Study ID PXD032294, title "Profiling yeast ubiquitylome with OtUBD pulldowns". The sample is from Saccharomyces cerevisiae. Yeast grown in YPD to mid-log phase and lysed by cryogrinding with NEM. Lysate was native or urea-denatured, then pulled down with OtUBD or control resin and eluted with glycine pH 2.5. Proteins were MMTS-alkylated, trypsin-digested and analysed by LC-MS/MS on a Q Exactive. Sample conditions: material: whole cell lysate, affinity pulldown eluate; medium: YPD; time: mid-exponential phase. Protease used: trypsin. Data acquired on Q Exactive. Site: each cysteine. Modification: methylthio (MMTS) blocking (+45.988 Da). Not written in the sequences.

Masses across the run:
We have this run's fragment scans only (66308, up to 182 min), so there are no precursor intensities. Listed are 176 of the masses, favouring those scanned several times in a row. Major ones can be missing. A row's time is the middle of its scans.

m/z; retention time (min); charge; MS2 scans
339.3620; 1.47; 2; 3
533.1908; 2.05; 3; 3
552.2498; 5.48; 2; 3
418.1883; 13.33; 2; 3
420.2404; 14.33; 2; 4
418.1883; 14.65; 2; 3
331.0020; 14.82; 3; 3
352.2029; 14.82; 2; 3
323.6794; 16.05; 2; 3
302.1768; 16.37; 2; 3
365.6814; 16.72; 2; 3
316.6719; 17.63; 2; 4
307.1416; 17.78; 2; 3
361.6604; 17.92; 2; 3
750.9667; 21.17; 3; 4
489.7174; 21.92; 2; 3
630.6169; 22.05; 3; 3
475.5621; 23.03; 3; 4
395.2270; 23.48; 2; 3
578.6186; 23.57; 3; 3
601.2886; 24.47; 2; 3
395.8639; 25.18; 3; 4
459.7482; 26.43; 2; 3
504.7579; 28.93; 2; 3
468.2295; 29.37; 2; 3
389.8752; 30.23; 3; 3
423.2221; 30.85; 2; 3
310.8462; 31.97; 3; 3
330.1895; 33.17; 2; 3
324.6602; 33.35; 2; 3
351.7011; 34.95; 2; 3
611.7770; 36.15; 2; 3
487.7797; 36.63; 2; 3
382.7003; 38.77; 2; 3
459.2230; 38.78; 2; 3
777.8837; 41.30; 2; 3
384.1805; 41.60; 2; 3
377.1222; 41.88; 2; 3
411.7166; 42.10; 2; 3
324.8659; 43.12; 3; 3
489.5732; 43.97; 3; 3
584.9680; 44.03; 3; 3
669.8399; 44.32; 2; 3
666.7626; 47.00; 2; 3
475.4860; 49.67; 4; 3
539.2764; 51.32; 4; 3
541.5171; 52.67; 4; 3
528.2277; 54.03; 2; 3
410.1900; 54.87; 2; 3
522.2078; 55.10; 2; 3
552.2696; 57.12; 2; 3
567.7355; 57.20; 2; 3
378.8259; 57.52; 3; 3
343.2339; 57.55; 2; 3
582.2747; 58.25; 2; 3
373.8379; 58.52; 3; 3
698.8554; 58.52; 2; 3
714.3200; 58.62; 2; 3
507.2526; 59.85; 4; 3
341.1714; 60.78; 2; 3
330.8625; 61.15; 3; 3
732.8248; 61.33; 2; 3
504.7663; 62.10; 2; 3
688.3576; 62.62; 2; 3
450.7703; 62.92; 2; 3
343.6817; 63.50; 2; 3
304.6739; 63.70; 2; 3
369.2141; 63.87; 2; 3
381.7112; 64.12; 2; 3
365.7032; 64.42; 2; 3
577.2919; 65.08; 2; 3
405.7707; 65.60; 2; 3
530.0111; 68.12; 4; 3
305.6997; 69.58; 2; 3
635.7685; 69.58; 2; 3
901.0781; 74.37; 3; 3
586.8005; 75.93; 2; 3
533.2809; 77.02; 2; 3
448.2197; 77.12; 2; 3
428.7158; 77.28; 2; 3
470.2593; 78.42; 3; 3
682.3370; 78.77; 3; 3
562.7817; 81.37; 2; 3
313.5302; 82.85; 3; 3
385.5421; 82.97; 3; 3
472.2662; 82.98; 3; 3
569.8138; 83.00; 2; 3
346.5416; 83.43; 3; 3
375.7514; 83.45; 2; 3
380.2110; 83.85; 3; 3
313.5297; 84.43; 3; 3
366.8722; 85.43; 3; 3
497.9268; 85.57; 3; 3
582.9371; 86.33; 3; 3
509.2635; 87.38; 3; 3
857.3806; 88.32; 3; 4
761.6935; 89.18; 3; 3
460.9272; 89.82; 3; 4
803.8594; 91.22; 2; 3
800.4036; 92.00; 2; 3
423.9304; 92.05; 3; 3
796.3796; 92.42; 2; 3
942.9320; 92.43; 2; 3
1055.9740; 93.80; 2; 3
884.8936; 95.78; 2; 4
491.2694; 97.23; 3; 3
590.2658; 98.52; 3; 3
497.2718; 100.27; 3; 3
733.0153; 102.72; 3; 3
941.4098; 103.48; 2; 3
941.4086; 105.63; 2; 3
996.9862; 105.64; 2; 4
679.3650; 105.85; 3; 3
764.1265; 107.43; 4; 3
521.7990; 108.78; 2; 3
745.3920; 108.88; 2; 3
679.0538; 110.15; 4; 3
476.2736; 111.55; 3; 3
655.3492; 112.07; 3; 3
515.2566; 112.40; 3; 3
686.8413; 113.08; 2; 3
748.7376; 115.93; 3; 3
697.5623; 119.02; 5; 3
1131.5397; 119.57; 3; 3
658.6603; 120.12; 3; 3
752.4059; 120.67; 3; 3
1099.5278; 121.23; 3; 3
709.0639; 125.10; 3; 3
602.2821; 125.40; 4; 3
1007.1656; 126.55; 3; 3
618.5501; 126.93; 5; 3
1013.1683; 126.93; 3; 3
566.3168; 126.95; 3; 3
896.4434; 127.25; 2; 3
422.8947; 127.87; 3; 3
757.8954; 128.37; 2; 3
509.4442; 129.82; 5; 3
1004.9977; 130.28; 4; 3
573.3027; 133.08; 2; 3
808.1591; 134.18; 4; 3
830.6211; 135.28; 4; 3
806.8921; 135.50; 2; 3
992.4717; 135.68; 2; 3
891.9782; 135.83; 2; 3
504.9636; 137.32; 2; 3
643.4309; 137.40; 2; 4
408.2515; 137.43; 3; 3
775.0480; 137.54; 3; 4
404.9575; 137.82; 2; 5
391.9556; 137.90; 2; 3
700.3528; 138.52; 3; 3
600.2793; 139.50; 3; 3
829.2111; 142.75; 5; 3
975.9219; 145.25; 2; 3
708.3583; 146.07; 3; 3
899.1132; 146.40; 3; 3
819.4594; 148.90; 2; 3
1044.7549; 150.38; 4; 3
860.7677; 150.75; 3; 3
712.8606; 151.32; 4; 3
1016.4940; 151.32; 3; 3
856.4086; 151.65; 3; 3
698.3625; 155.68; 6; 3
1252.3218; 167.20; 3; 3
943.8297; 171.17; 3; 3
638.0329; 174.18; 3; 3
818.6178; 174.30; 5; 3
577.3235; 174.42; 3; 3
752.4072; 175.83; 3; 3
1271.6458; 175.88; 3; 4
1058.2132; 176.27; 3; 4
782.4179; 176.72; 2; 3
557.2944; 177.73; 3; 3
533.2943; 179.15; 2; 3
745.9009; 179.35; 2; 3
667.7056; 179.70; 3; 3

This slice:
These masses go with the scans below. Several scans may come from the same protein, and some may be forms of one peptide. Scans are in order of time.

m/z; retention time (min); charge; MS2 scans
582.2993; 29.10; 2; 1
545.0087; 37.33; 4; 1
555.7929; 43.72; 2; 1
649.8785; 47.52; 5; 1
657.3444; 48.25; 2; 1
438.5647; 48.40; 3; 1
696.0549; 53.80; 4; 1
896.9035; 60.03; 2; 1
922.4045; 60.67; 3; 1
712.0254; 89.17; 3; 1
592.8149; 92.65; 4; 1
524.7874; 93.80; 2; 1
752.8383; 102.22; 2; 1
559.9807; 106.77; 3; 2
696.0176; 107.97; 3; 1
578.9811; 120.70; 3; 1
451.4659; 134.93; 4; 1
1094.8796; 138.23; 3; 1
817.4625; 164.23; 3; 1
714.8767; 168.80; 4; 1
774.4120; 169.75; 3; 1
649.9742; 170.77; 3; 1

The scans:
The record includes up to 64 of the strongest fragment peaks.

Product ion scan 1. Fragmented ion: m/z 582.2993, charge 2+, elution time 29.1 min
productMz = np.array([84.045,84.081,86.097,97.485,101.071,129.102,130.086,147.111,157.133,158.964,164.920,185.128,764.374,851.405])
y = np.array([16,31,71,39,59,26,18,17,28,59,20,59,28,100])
Explained peaks: 851.405 y9, 86.097 immonium L/I, 101.071 immonium Q, 185.128 b2, 84.081 immonium K-NH3, 764.374 y8, 157.133 a2, 129.102 y1-H2O, 130.086 y1-NH3, 147.111 y1, 84.045 immonium E-H2O
ID: LAQSGGTSSEVK
ID confidence: fairly confident

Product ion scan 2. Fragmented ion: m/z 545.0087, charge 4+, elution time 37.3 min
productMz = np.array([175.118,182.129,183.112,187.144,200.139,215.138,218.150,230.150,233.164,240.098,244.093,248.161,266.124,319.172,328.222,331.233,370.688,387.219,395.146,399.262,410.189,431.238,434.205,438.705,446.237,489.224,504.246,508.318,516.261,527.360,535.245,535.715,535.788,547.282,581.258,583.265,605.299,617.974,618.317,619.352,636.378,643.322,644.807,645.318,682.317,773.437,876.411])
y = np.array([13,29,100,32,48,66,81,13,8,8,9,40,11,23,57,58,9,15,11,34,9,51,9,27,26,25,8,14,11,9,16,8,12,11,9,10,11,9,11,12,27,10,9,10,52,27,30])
Explained peaks: none made
ID: none found

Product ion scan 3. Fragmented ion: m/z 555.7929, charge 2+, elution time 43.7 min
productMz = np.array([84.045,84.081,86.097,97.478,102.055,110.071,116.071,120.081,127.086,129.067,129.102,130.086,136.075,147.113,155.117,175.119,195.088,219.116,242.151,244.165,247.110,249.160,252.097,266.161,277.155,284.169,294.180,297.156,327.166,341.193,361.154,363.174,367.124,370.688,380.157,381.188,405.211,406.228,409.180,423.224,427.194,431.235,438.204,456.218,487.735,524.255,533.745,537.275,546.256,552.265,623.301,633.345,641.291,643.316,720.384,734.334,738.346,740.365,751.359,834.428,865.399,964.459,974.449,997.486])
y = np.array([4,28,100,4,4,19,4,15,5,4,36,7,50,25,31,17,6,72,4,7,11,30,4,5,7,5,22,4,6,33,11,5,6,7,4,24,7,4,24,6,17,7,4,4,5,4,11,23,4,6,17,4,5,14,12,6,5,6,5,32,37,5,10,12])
Explained peaks: 86.097 immonium L/I, 136.075 immonium Y, 129.102 y1-H2O, 834.428 y8, 249.160 a2, 84.081 immonium K-NH3, 147.113 y1, 720.384 y7, 997.486 y9, 130.086 y1-NH3, 277.155 b2, 964.459 b9, 406.228 y4, 633.345 y6
ID: IYNSNISTAK
ID confidence: confident

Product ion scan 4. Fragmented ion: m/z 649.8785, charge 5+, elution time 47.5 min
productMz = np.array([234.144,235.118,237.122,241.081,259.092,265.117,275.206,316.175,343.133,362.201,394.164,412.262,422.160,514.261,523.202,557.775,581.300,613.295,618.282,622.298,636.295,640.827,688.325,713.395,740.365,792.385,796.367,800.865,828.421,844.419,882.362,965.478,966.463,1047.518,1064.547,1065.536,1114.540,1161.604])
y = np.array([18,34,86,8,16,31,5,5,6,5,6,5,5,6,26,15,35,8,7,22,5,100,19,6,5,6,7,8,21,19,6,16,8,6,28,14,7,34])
Explained peaks: 237.122 a2, 265.117 b2, 523.202 b4, 622.298 y11(2+), 828.421 y7, 557.775 y10(2+), 613.295 y11-H2O(2+), 800.865 y15(2+), 1114.540 y10, 618.282 b5-H2O, 394.164 b3, 514.261 y9(2+), 713.395 y6, 412.262 y3, 636.295 b5, 275.206 y2
ID: TYEEIEQNEHNEEGN(deam)GQESAQDEATHKK
ID confidence: leaning
Could also be: TYEEIEQNEHNEEGNGQ(deam)ESAQDEATHKK (doubtful)

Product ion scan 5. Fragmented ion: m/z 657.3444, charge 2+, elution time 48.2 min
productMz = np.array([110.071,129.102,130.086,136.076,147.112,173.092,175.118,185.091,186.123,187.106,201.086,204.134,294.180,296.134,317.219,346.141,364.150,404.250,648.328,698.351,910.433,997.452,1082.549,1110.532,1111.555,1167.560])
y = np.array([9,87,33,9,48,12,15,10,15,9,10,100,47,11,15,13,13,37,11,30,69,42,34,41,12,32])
Explained peaks: 204.134 y2, 129.102 y1-H2O, 910.433 b8, 147.112 y1, 997.452 b9, 1110.532 b10, 404.250 y4, 1082.549 a10, 130.086 y1-NH3, 1167.560 b11, 698.351 b6, 186.123 y2-H2O, 317.219 y3, 173.092 a2, 648.328 precursor-H2O(2+), 201.086 b2, 187.106 y2-NH3
ID: AENLRNPDSLGK
ID confidence: confident

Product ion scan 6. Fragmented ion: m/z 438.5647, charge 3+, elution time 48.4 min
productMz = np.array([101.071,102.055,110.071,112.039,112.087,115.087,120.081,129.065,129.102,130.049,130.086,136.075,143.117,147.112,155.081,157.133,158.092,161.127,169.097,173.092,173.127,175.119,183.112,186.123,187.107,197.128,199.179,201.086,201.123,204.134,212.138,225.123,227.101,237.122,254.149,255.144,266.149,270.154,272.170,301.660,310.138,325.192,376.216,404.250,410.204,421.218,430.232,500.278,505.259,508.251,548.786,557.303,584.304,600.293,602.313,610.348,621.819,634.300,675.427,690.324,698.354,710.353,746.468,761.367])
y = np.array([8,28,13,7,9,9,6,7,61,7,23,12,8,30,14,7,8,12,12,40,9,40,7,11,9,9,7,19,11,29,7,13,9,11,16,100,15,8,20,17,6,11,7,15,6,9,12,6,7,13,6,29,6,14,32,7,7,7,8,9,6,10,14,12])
The same neutral mass as scan 5, in a different charge state and at about the same time. Shared peaks include scan 5's b2, b6, y1, y2 and y4.
Explained peaks: 129.102 y1-H2O, 173.092 a2, 147.112 y1, 557.303 y10(2+), 204.134 y2, 102.055 immonium E, 130.086 y1-NH3, 201.086 b2, 404.250 y4, 186.123 y2-H2O, 187.107 y2-NH3, 112.087 immonium R-NH3, 621.819 y11(2+), 410.204 b4-H2O, 584.304 b5, 698.354 b6, 500.278 y9(2+), 548.786 y10-NH3(2+)
ID: AENLRNPDSLGK
ID confidence: confident

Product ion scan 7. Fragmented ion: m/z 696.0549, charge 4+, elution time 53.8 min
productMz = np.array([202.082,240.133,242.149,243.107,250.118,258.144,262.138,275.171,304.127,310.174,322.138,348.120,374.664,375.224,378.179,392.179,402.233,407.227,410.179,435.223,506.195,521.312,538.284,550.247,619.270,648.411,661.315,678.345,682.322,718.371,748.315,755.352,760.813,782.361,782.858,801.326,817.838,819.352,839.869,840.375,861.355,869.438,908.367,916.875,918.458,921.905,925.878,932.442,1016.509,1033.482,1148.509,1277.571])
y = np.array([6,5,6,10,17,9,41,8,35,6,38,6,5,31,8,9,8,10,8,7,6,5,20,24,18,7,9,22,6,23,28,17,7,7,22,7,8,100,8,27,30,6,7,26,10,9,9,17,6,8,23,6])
Explained peaks: 819.352 b7, 861.355 y14(2+), 748.315 b6, 916.875 y15-NH3(2+), 1148.509 y9, 619.270 b5, 755.352 b7-CH4SO, 932.442 b8, 918.458 y7, 258.144 y2-NH3, 661.315 y5, 817.838 y13(2+), 275.171 y2, 410.179 b7(2+), 1033.482 y8, 760.813 y12(2+), 1277.571 y10, 202.082 internal-SN, 242.149 internal-IQ, 506.195 b4, 374.664 b6(2+)
ID: M(ox)KDDLEAIQSNNEEDDEKEQEQK
ID confidence: confident

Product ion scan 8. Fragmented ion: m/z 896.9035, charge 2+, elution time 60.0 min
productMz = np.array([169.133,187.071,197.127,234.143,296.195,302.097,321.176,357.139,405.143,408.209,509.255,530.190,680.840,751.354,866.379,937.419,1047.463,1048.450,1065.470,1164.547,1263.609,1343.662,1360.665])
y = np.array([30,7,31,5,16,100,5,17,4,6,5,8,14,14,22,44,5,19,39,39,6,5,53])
Explained peaks: 302.097 b3, 1360.665 y13, 937.419 y9, 1065.470 y10, 1164.547 y11, 197.127 internal-PV, 169.133 internal-PV-CO, 866.379 y8, 1048.450 y10-NH3, 296.195 internal-PVV, 751.354 y7, 680.840 y13(2+), 530.190 b5, 187.071 b2, 408.209 y4, 1263.609 y12, 1047.463 y10-H2O, 321.176 y3, 509.255 y5, 234.143 y2
ID: ADDMPVVQADNQTSSSK
ID confidence: confident

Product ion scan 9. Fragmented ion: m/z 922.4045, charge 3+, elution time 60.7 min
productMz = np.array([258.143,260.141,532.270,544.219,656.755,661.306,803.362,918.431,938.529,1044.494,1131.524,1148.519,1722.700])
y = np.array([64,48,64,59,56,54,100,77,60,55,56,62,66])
Against scan 7, this peptide measures about 16.00 Da lighter. The peaks in common include scan 7's y5 and y9. Moved by the same mass: that scan's b7 to 803.362.
Explained peaks: 803.362 b7, 532.270 y4, 258.143 y2-NH3, 1148.519 y9, 1131.524 b10, 1044.494 b9, 661.306 y5, 260.141 b2
ID: MKDDLEAIQSNNEEDDEKEQEQK
ID confidence: fairly confident

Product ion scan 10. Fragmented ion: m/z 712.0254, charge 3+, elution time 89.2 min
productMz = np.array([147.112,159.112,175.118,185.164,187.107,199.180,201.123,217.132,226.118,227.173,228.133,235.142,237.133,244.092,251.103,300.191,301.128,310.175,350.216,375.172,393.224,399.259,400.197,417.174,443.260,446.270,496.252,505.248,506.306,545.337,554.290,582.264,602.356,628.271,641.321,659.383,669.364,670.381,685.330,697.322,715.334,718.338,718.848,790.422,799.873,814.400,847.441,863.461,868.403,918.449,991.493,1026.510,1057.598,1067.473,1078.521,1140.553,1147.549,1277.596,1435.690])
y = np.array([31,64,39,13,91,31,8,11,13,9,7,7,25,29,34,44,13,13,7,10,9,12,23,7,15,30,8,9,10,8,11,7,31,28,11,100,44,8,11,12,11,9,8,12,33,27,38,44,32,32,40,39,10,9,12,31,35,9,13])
Explained peaks: 187.107 b2, 159.112 a2, 300.191 b3, 669.364 y5, 863.461 y7, 1026.510 y8, 175.118 y1, 799.873 y13(2+), 868.403 y14(2+), 1140.553 y9, 400.197 internal-VHY, 1435.690 y12, 399.259 b4, 506.306 y4, 1277.596 y10, 718.338 y12(2+), 393.224 y3, 505.248 y8-NH3(2+), 350.216 internal-IVH
ID: SVIVHYGTHNYGHYIAFR
ID confidence: confident

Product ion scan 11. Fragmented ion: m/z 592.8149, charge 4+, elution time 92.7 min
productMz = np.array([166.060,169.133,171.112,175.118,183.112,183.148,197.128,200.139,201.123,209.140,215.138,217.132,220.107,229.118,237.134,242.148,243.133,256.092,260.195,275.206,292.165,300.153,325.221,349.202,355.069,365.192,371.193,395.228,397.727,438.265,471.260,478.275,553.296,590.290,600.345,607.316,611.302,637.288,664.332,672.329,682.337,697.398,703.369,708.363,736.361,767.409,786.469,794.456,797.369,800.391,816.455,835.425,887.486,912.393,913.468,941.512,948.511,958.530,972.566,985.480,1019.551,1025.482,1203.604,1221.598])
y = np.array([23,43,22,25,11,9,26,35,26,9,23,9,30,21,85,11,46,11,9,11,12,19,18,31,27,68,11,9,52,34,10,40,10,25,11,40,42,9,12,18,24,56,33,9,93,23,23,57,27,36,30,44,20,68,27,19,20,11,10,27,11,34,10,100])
Explained peaks: 1221.598 y10, 736.361 b6, 237.134 b2, 365.192 b3, 912.393 y7, 243.133 internal-IE, 835.425 b7, 169.133 internal-PV-CO, 611.302 y10(2+), 478.275 b4, 607.316 b5, 200.139 internal-AK, 1025.482 y8, 438.265 y3, 797.369 y6, 201.123 internal-EV-CO, 197.128 internal-PV, 590.290 b5-NH3, 682.337 y5, 767.409 y13(2+), 215.138 internal-IE-CO, 229.118 internal-EV, 948.511 b8, 325.221 internal-KPV, 292.165 internal-YK, 664.332 y5-H2O, 1019.551 b9, 275.206 y2, 242.148 internal-QI, 371.193 internal-QIE, 553.296 y4, 708.363 a6, 209.140 a2
ID: VHQIEEVLAKPVIDDEDYKK
ID confidence: confident

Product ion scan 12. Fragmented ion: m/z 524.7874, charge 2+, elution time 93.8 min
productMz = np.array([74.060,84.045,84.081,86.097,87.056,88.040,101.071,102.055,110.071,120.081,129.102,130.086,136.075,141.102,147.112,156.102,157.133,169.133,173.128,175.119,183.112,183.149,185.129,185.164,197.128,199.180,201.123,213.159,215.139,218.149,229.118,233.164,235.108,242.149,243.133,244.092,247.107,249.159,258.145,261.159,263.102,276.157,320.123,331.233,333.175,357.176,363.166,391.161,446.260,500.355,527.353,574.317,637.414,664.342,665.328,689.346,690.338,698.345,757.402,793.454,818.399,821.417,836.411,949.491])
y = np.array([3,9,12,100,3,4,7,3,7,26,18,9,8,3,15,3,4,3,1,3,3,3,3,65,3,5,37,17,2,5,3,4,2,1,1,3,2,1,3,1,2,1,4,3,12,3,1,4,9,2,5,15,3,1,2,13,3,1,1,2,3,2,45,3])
Explained peaks: 86.097 immonium L/I, 185.164 a2, 836.411 y8, 120.081 immonium F, 129.102 y1-H2O, 213.159 b2, 147.112 y1, 574.317 y6, 689.346 y7, 84.081 immonium K-NH3, 333.175 y3, 84.045 immonium E-H2O, 130.086 y1-NH3, 446.260 y4, 233.164 internal-IF-CO, 157.133 internal-AL-CO, 391.161 internal-FDGA, 88.040 immonium D, 320.123 internal-FDG, 102.055 immonium E, 357.176 internal-DGAL, 949.491 y9, 258.145 y2-H2O, 244.092 internal-DGA, 185.129 internal-AL, 818.399 y8-H2O, 263.102 internal-FD, 235.108 internal-FD-CO, 242.149 internal-GAL, 261.159 internal-IF, 276.157 y2
ID: VIFDGALGEK
ID confidence: confident

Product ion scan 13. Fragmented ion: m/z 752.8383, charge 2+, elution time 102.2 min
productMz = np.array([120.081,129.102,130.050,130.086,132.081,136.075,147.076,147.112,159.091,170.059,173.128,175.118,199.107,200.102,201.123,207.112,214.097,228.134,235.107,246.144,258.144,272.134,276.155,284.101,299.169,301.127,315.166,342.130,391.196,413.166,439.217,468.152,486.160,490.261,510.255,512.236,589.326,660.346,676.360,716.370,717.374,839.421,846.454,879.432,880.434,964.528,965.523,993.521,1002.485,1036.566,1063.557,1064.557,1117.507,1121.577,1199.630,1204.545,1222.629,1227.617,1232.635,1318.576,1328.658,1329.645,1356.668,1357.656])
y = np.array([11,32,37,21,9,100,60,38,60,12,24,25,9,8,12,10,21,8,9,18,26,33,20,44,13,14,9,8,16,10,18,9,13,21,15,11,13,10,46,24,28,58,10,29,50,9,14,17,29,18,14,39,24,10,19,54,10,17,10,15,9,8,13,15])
Explained peaks: 136.075 immonium Y, 159.091 immonium W, 839.421 y7, 1204.545 y10, 676.360 y6, 284.101 b2-NH3, 272.134 y2-H2O, 1002.485 y8, 175.118 y1, 173.128 internal-VT-CO, 1117.507 y9, 490.261 y4, 391.196 y3, 1318.576 y11, 301.127 b2, 486.160 b4-NH3, 589.326 y5, 201.123 internal-VT
ID: WNSDYYSVVTDR
ID confidence: confident
Another precursor seems to contribute: RDPYLAYIAYEK (2+), giving 147.112 y1, 276.155 y2, 439.217 y3, 510.255 y4, 716.370 b6, 879.432 b7, 1063.557 b9

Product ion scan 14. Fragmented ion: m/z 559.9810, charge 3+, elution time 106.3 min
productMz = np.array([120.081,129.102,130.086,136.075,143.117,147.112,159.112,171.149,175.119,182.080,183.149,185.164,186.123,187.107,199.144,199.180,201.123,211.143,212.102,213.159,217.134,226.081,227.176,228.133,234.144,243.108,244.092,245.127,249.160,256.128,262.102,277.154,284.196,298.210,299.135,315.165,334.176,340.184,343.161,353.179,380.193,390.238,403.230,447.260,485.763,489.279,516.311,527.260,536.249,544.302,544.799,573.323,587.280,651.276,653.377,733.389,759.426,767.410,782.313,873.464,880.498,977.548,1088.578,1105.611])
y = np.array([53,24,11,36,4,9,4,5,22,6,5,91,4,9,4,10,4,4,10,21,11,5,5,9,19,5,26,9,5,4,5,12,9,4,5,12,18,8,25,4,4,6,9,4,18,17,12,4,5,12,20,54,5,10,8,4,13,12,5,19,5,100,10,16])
Explained peaks: 977.548 y8, 185.164 a2, 573.323 b6, 244.092 internal-SSS-H2O, 175.119 y1, 213.159 b2, 544.799 y9-NH3(2+), 489.279 y8(2+), 1105.611 y9, 544.302 y9-H2O(2+), 315.165 internal-SVQ, 767.410 y6, 516.311 y4, 199.180 internal-LI-CO, 1088.578 y9-NH3, 403.230 y3, 228.133 internal-VQ, 187.107 internal-SV, 653.377 y5, 262.102 internal-SSS, 880.498 y7, 227.176 internal-LI, 183.149 internal-PL-CO, 159.112 internal-SV-CO, 201.123 internal-IS, 211.143 internal-PL, 733.389 y13(2+)
ID: VISSSVQPLNHLIDR
ID confidence: confident

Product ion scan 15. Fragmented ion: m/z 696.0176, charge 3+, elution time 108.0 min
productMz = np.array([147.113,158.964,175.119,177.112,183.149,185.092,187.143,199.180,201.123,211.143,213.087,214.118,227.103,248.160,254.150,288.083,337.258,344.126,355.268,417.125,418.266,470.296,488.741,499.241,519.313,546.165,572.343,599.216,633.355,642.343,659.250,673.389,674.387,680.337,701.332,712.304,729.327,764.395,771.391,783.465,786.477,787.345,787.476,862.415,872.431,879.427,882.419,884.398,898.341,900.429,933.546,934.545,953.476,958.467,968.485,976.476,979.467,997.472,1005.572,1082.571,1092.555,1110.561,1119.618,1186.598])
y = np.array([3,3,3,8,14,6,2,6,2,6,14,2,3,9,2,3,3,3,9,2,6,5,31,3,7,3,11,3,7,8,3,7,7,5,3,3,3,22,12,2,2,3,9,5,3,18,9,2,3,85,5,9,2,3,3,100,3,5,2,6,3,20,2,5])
Explained peaks: 976.476 y9, 900.429 b8, 488.741 y9(2+), 764.395 y7, 1110.561 b10, 879.427 y8, 213.087 internal-PD, 183.149 internal-PL-CO, 771.391 b7, 355.268 b3, 248.160 y2, 882.419 b8-H2O, 642.343 b6, 633.355 y6, 519.313 y5, 418.266 y4, 185.092 internal-PD-CO, 211.143 internal-PL, 1082.571 a10, 470.296 b4, 997.472 b9, 872.431 a8, 344.126 internal-PDM, 147.113 y1, 337.258 b3-H2O, 1092.555 b10-H2O, 227.103 internal-EP, 288.083 internal-N(deam)GD, 979.467 y18(2+), 499.241 b9(2+), 958.467 y9-H2O, 201.123 y4-NH3(2+), 417.125 internal-N(deam)GDE
ID: KLLN(deam)GDEEPLPDMNTGITK
ID confidence: confident

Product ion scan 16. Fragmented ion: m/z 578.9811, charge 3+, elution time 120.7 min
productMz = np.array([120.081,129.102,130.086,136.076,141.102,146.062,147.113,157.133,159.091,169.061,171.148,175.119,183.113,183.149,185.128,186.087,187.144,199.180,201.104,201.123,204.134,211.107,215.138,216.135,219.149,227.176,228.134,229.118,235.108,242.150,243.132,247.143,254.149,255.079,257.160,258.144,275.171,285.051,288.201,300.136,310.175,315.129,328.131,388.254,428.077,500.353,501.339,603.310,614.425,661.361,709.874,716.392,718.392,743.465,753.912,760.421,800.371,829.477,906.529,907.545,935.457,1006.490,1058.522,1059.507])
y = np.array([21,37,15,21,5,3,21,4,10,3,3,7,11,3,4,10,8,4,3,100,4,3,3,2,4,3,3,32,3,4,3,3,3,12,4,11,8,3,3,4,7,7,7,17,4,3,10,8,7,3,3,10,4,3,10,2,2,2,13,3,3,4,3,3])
Explained peaks: 201.123 a2, 129.102 y1-H2O, 229.118 b2, 136.076 immonium Y, 147.113 y1, 388.254 y3, 130.086 y1-NH3, 906.529 y7, 258.144 y2-NH3, 753.912 y13(2+), 501.339 y4, 186.087 internal-AN, 275.171 y2, 614.425 y5, 315.129 internal-ANE, 257.160 y2-H2O, 157.133 internal-LA-CO, 199.180 internal-II-CO, 718.392 y12(2+), 185.128 internal-LA, 242.150 internal-LQ, 215.138 internal-EI-CO, 743.465 y6, 709.874 y12-NH3(2+), 211.107 b2-H2O, 227.176 internal-II, 243.132 internal-EI, 216.135 internal-SK
ID: DLANEASKYEIILQK
ID confidence: confident

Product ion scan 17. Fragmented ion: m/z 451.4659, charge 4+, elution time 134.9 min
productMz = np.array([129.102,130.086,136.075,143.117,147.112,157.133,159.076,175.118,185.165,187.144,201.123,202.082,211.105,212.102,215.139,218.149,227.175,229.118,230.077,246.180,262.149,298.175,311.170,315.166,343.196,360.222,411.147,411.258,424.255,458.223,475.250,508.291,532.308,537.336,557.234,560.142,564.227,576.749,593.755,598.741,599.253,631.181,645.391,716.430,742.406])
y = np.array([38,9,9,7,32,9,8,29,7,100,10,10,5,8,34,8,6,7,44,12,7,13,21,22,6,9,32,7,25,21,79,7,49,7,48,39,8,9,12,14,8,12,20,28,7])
Explained peaks: none made
ID: no confident match

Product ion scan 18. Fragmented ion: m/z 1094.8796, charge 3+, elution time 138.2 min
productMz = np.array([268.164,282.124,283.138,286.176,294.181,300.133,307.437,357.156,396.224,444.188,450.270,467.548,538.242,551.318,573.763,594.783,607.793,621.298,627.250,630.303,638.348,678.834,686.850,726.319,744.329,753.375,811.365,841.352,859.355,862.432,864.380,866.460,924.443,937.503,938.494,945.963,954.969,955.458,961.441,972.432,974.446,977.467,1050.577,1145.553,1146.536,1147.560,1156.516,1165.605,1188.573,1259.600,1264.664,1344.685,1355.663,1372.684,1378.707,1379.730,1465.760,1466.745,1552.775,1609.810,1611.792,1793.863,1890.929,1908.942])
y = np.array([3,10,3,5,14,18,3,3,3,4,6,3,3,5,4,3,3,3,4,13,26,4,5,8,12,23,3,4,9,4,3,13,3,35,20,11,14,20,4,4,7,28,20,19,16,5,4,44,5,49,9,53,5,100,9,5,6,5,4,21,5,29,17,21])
Explained peaks: none made
ID: no peptide assigned

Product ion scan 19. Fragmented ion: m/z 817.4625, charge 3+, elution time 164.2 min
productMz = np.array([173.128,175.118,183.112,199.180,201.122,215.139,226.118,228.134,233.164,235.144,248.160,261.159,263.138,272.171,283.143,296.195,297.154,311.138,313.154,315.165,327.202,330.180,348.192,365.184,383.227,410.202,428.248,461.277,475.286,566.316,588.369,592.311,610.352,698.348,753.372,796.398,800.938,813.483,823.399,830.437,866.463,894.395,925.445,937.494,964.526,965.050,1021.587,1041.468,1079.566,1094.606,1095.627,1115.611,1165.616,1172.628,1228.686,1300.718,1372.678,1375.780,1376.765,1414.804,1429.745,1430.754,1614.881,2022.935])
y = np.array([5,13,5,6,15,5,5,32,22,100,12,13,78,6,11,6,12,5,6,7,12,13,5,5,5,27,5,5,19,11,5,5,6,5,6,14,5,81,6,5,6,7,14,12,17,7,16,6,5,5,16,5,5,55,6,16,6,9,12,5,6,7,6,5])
Explained peaks: 235.144 a2, 813.483 y7, 263.138 b2, 1172.628 y10, 228.134 internal-LN, 410.202 b3, 233.164 internal-FI-CO, 475.286 y4, 1300.718 y11, 201.122 internal-IS, 261.159 internal-FI, 330.180 internal-FIS-H2O, 248.160 y2, 297.154 internal-LNS-H2O, 283.143 internal-YF-CO, 1375.780 b12, 315.165 internal-LNS, 1614.881 y14, 173.128 internal-IS-CO, 348.192 internal-FIS, 311.138 internal-YF, 226.118 internal-PQ, 1094.606 y19(2+), 588.369 y5, 698.348 internal-PFDPQI, 428.248 internal-SILN, 215.139 internal-IT, 461.277 internal-FISI, 592.311 b5-H2O, 183.112 internal-IS-H2O
ID: VYFISILNSIKPFDPQINITK
ID confidence: confident

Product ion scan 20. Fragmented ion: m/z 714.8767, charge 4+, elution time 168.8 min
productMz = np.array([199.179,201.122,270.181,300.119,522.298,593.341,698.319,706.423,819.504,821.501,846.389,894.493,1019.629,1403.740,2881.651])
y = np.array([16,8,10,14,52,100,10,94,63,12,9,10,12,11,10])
Explained peaks: 593.341 y5, 706.423 y6, 819.504 y7, 522.298 y4, 1019.629 y9, 698.319 b12(2+), 846.389 b15-NH3(2+), 201.122 internal-SL
ID: EKDKYTDLAESDVLTESLILAFLSR
ID confidence: fairly confident

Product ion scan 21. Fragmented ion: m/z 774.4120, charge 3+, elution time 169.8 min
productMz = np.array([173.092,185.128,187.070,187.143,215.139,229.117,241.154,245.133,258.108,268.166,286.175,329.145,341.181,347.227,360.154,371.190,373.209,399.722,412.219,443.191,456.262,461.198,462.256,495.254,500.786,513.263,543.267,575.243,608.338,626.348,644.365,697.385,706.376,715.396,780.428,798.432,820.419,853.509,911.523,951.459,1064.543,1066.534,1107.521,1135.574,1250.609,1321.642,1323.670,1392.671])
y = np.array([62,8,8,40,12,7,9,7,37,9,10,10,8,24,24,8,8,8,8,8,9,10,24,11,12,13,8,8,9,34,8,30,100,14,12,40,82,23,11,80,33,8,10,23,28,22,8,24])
Explained peaks: 706.376 y6, 820.419 y7, 951.459 y8, 173.092 b2, 798.432 b9-H2O, 187.143 internal-TI-CO, 258.108 internal-AAD, 626.348 b7-H2O, 1064.543 y9, 697.385 b8-H2O, 1250.609 y11, 360.154 internal-PFD, 1392.671 y13, 347.227 y3, 462.256 y4, 1135.574 y10, 1321.642 y12, 715.396 b8, 513.263 b6-H2O, 215.139 internal-TI, 911.523 b10-H2O, 329.145 internal-AADA, 286.175 b3, 268.166 b3-H2O, 185.128 internal-AL, 373.209 b4, 644.365 b7, 412.219 b5-H2O, 371.190 internal-IAAD, 187.070 internal-AD, 245.133 internal-LM
ID: TALSGTIATIAADALMNPFDTVK
ID confidence: fairly confident

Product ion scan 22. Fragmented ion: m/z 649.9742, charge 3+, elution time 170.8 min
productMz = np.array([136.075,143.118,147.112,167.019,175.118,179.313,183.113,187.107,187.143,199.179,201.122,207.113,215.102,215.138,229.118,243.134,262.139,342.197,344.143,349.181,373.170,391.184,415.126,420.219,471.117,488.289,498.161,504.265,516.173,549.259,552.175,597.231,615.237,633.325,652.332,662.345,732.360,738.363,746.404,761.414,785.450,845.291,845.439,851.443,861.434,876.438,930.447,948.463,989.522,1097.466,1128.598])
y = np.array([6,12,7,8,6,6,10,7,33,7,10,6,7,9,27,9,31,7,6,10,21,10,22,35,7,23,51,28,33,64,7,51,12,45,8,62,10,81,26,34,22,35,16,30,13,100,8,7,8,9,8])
Explained peaks: 738.363 y6, 633.325 b5, 262.139 y2, 851.443 y7, 504.265 y4, 746.404 b6, 373.170 y3-H2O, 861.434 b7, 391.184 y3, 1097.466 b9, 930.447 b8-H2O, 948.463 b8, 147.112 y1
ID: KLDEFIDSCLSFLEDK
ID confidence: confident

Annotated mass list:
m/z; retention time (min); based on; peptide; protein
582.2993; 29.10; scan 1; LAQSGGTSSEVK; SCC4
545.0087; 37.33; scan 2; unknown; -
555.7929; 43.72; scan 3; IYNSNISTAK; MRX12
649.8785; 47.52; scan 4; TYEEIEQNEHNEEGN(deam)GQESAQDEATHKK (uncertain); UBP1
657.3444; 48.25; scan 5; AENLRNPDSLGK; TCB2
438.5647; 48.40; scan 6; AENLRNPDSLGK; TCB2
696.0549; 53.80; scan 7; M(ox)KDDLEAIQSNNEEDDEKEQEQK; UBP1
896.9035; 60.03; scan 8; ADDMPVVQADNQTSSSK; VBA4
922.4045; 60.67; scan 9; MKDDLEAIQSNNEEDDEKEQEQK; UBP1
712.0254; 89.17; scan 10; SVIVHYGTHNYGHYIAFR; UBP1
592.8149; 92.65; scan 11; VHQIEEVLAKPVIDDEDYKK; UBP1
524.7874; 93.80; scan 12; VIFDGALGEK; MRX12
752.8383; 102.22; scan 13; WNSDYYSVVTDR; TCB2
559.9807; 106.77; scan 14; VISSSVQPLNHLIDR; TCB2
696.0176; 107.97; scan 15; KLLN(deam)GDEEPLPDMNTGITK; TCB2
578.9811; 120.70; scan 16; DLANEASKYEIILQK; EXO70
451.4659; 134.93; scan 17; unknown; -
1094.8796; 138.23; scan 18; unknown; -
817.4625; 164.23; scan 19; VYFISILNSIKPFDPQINITK; EXO70
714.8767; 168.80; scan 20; EKDKYTDLAESDVLTESLILAFLSR; MRX12
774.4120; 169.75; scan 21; TALSGTIATIAADALMNPFDTVK; MRS4
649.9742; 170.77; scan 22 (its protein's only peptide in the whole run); KLDEFIDSCLSFLEDK; VOA1 (rests on one peptide)

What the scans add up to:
- Scans 3, 12 and 20: 3 peptides of MIOREX complex component 12 (MRX12, P47084). These scans cover residues 425-434, 436-460 and 468-477 of its 519 residues.
- Scans 4, 7, 9, 10 and 11: 4 peptides of Ubiquitin carboxyl-terminal hydrolase 1 (UBP1, P25037). These scans cover residues 136-163, 426-445, 685-702 and 746-768 of its 809 residues.
- Scans 5, 6, 13, 14 and 15: 4 peptides of Tricalbin-2 (TCB2, P48231). These scans cover residues 506-524, 567-578, 594-608 and 659-670 of its 1178 residues.
- Scans 16 and 19: 2 peptides of Exocyst complex component EXO70 (EXO70, P19658). These scans cover residues 76-90 and 147-167 of its 623 residues.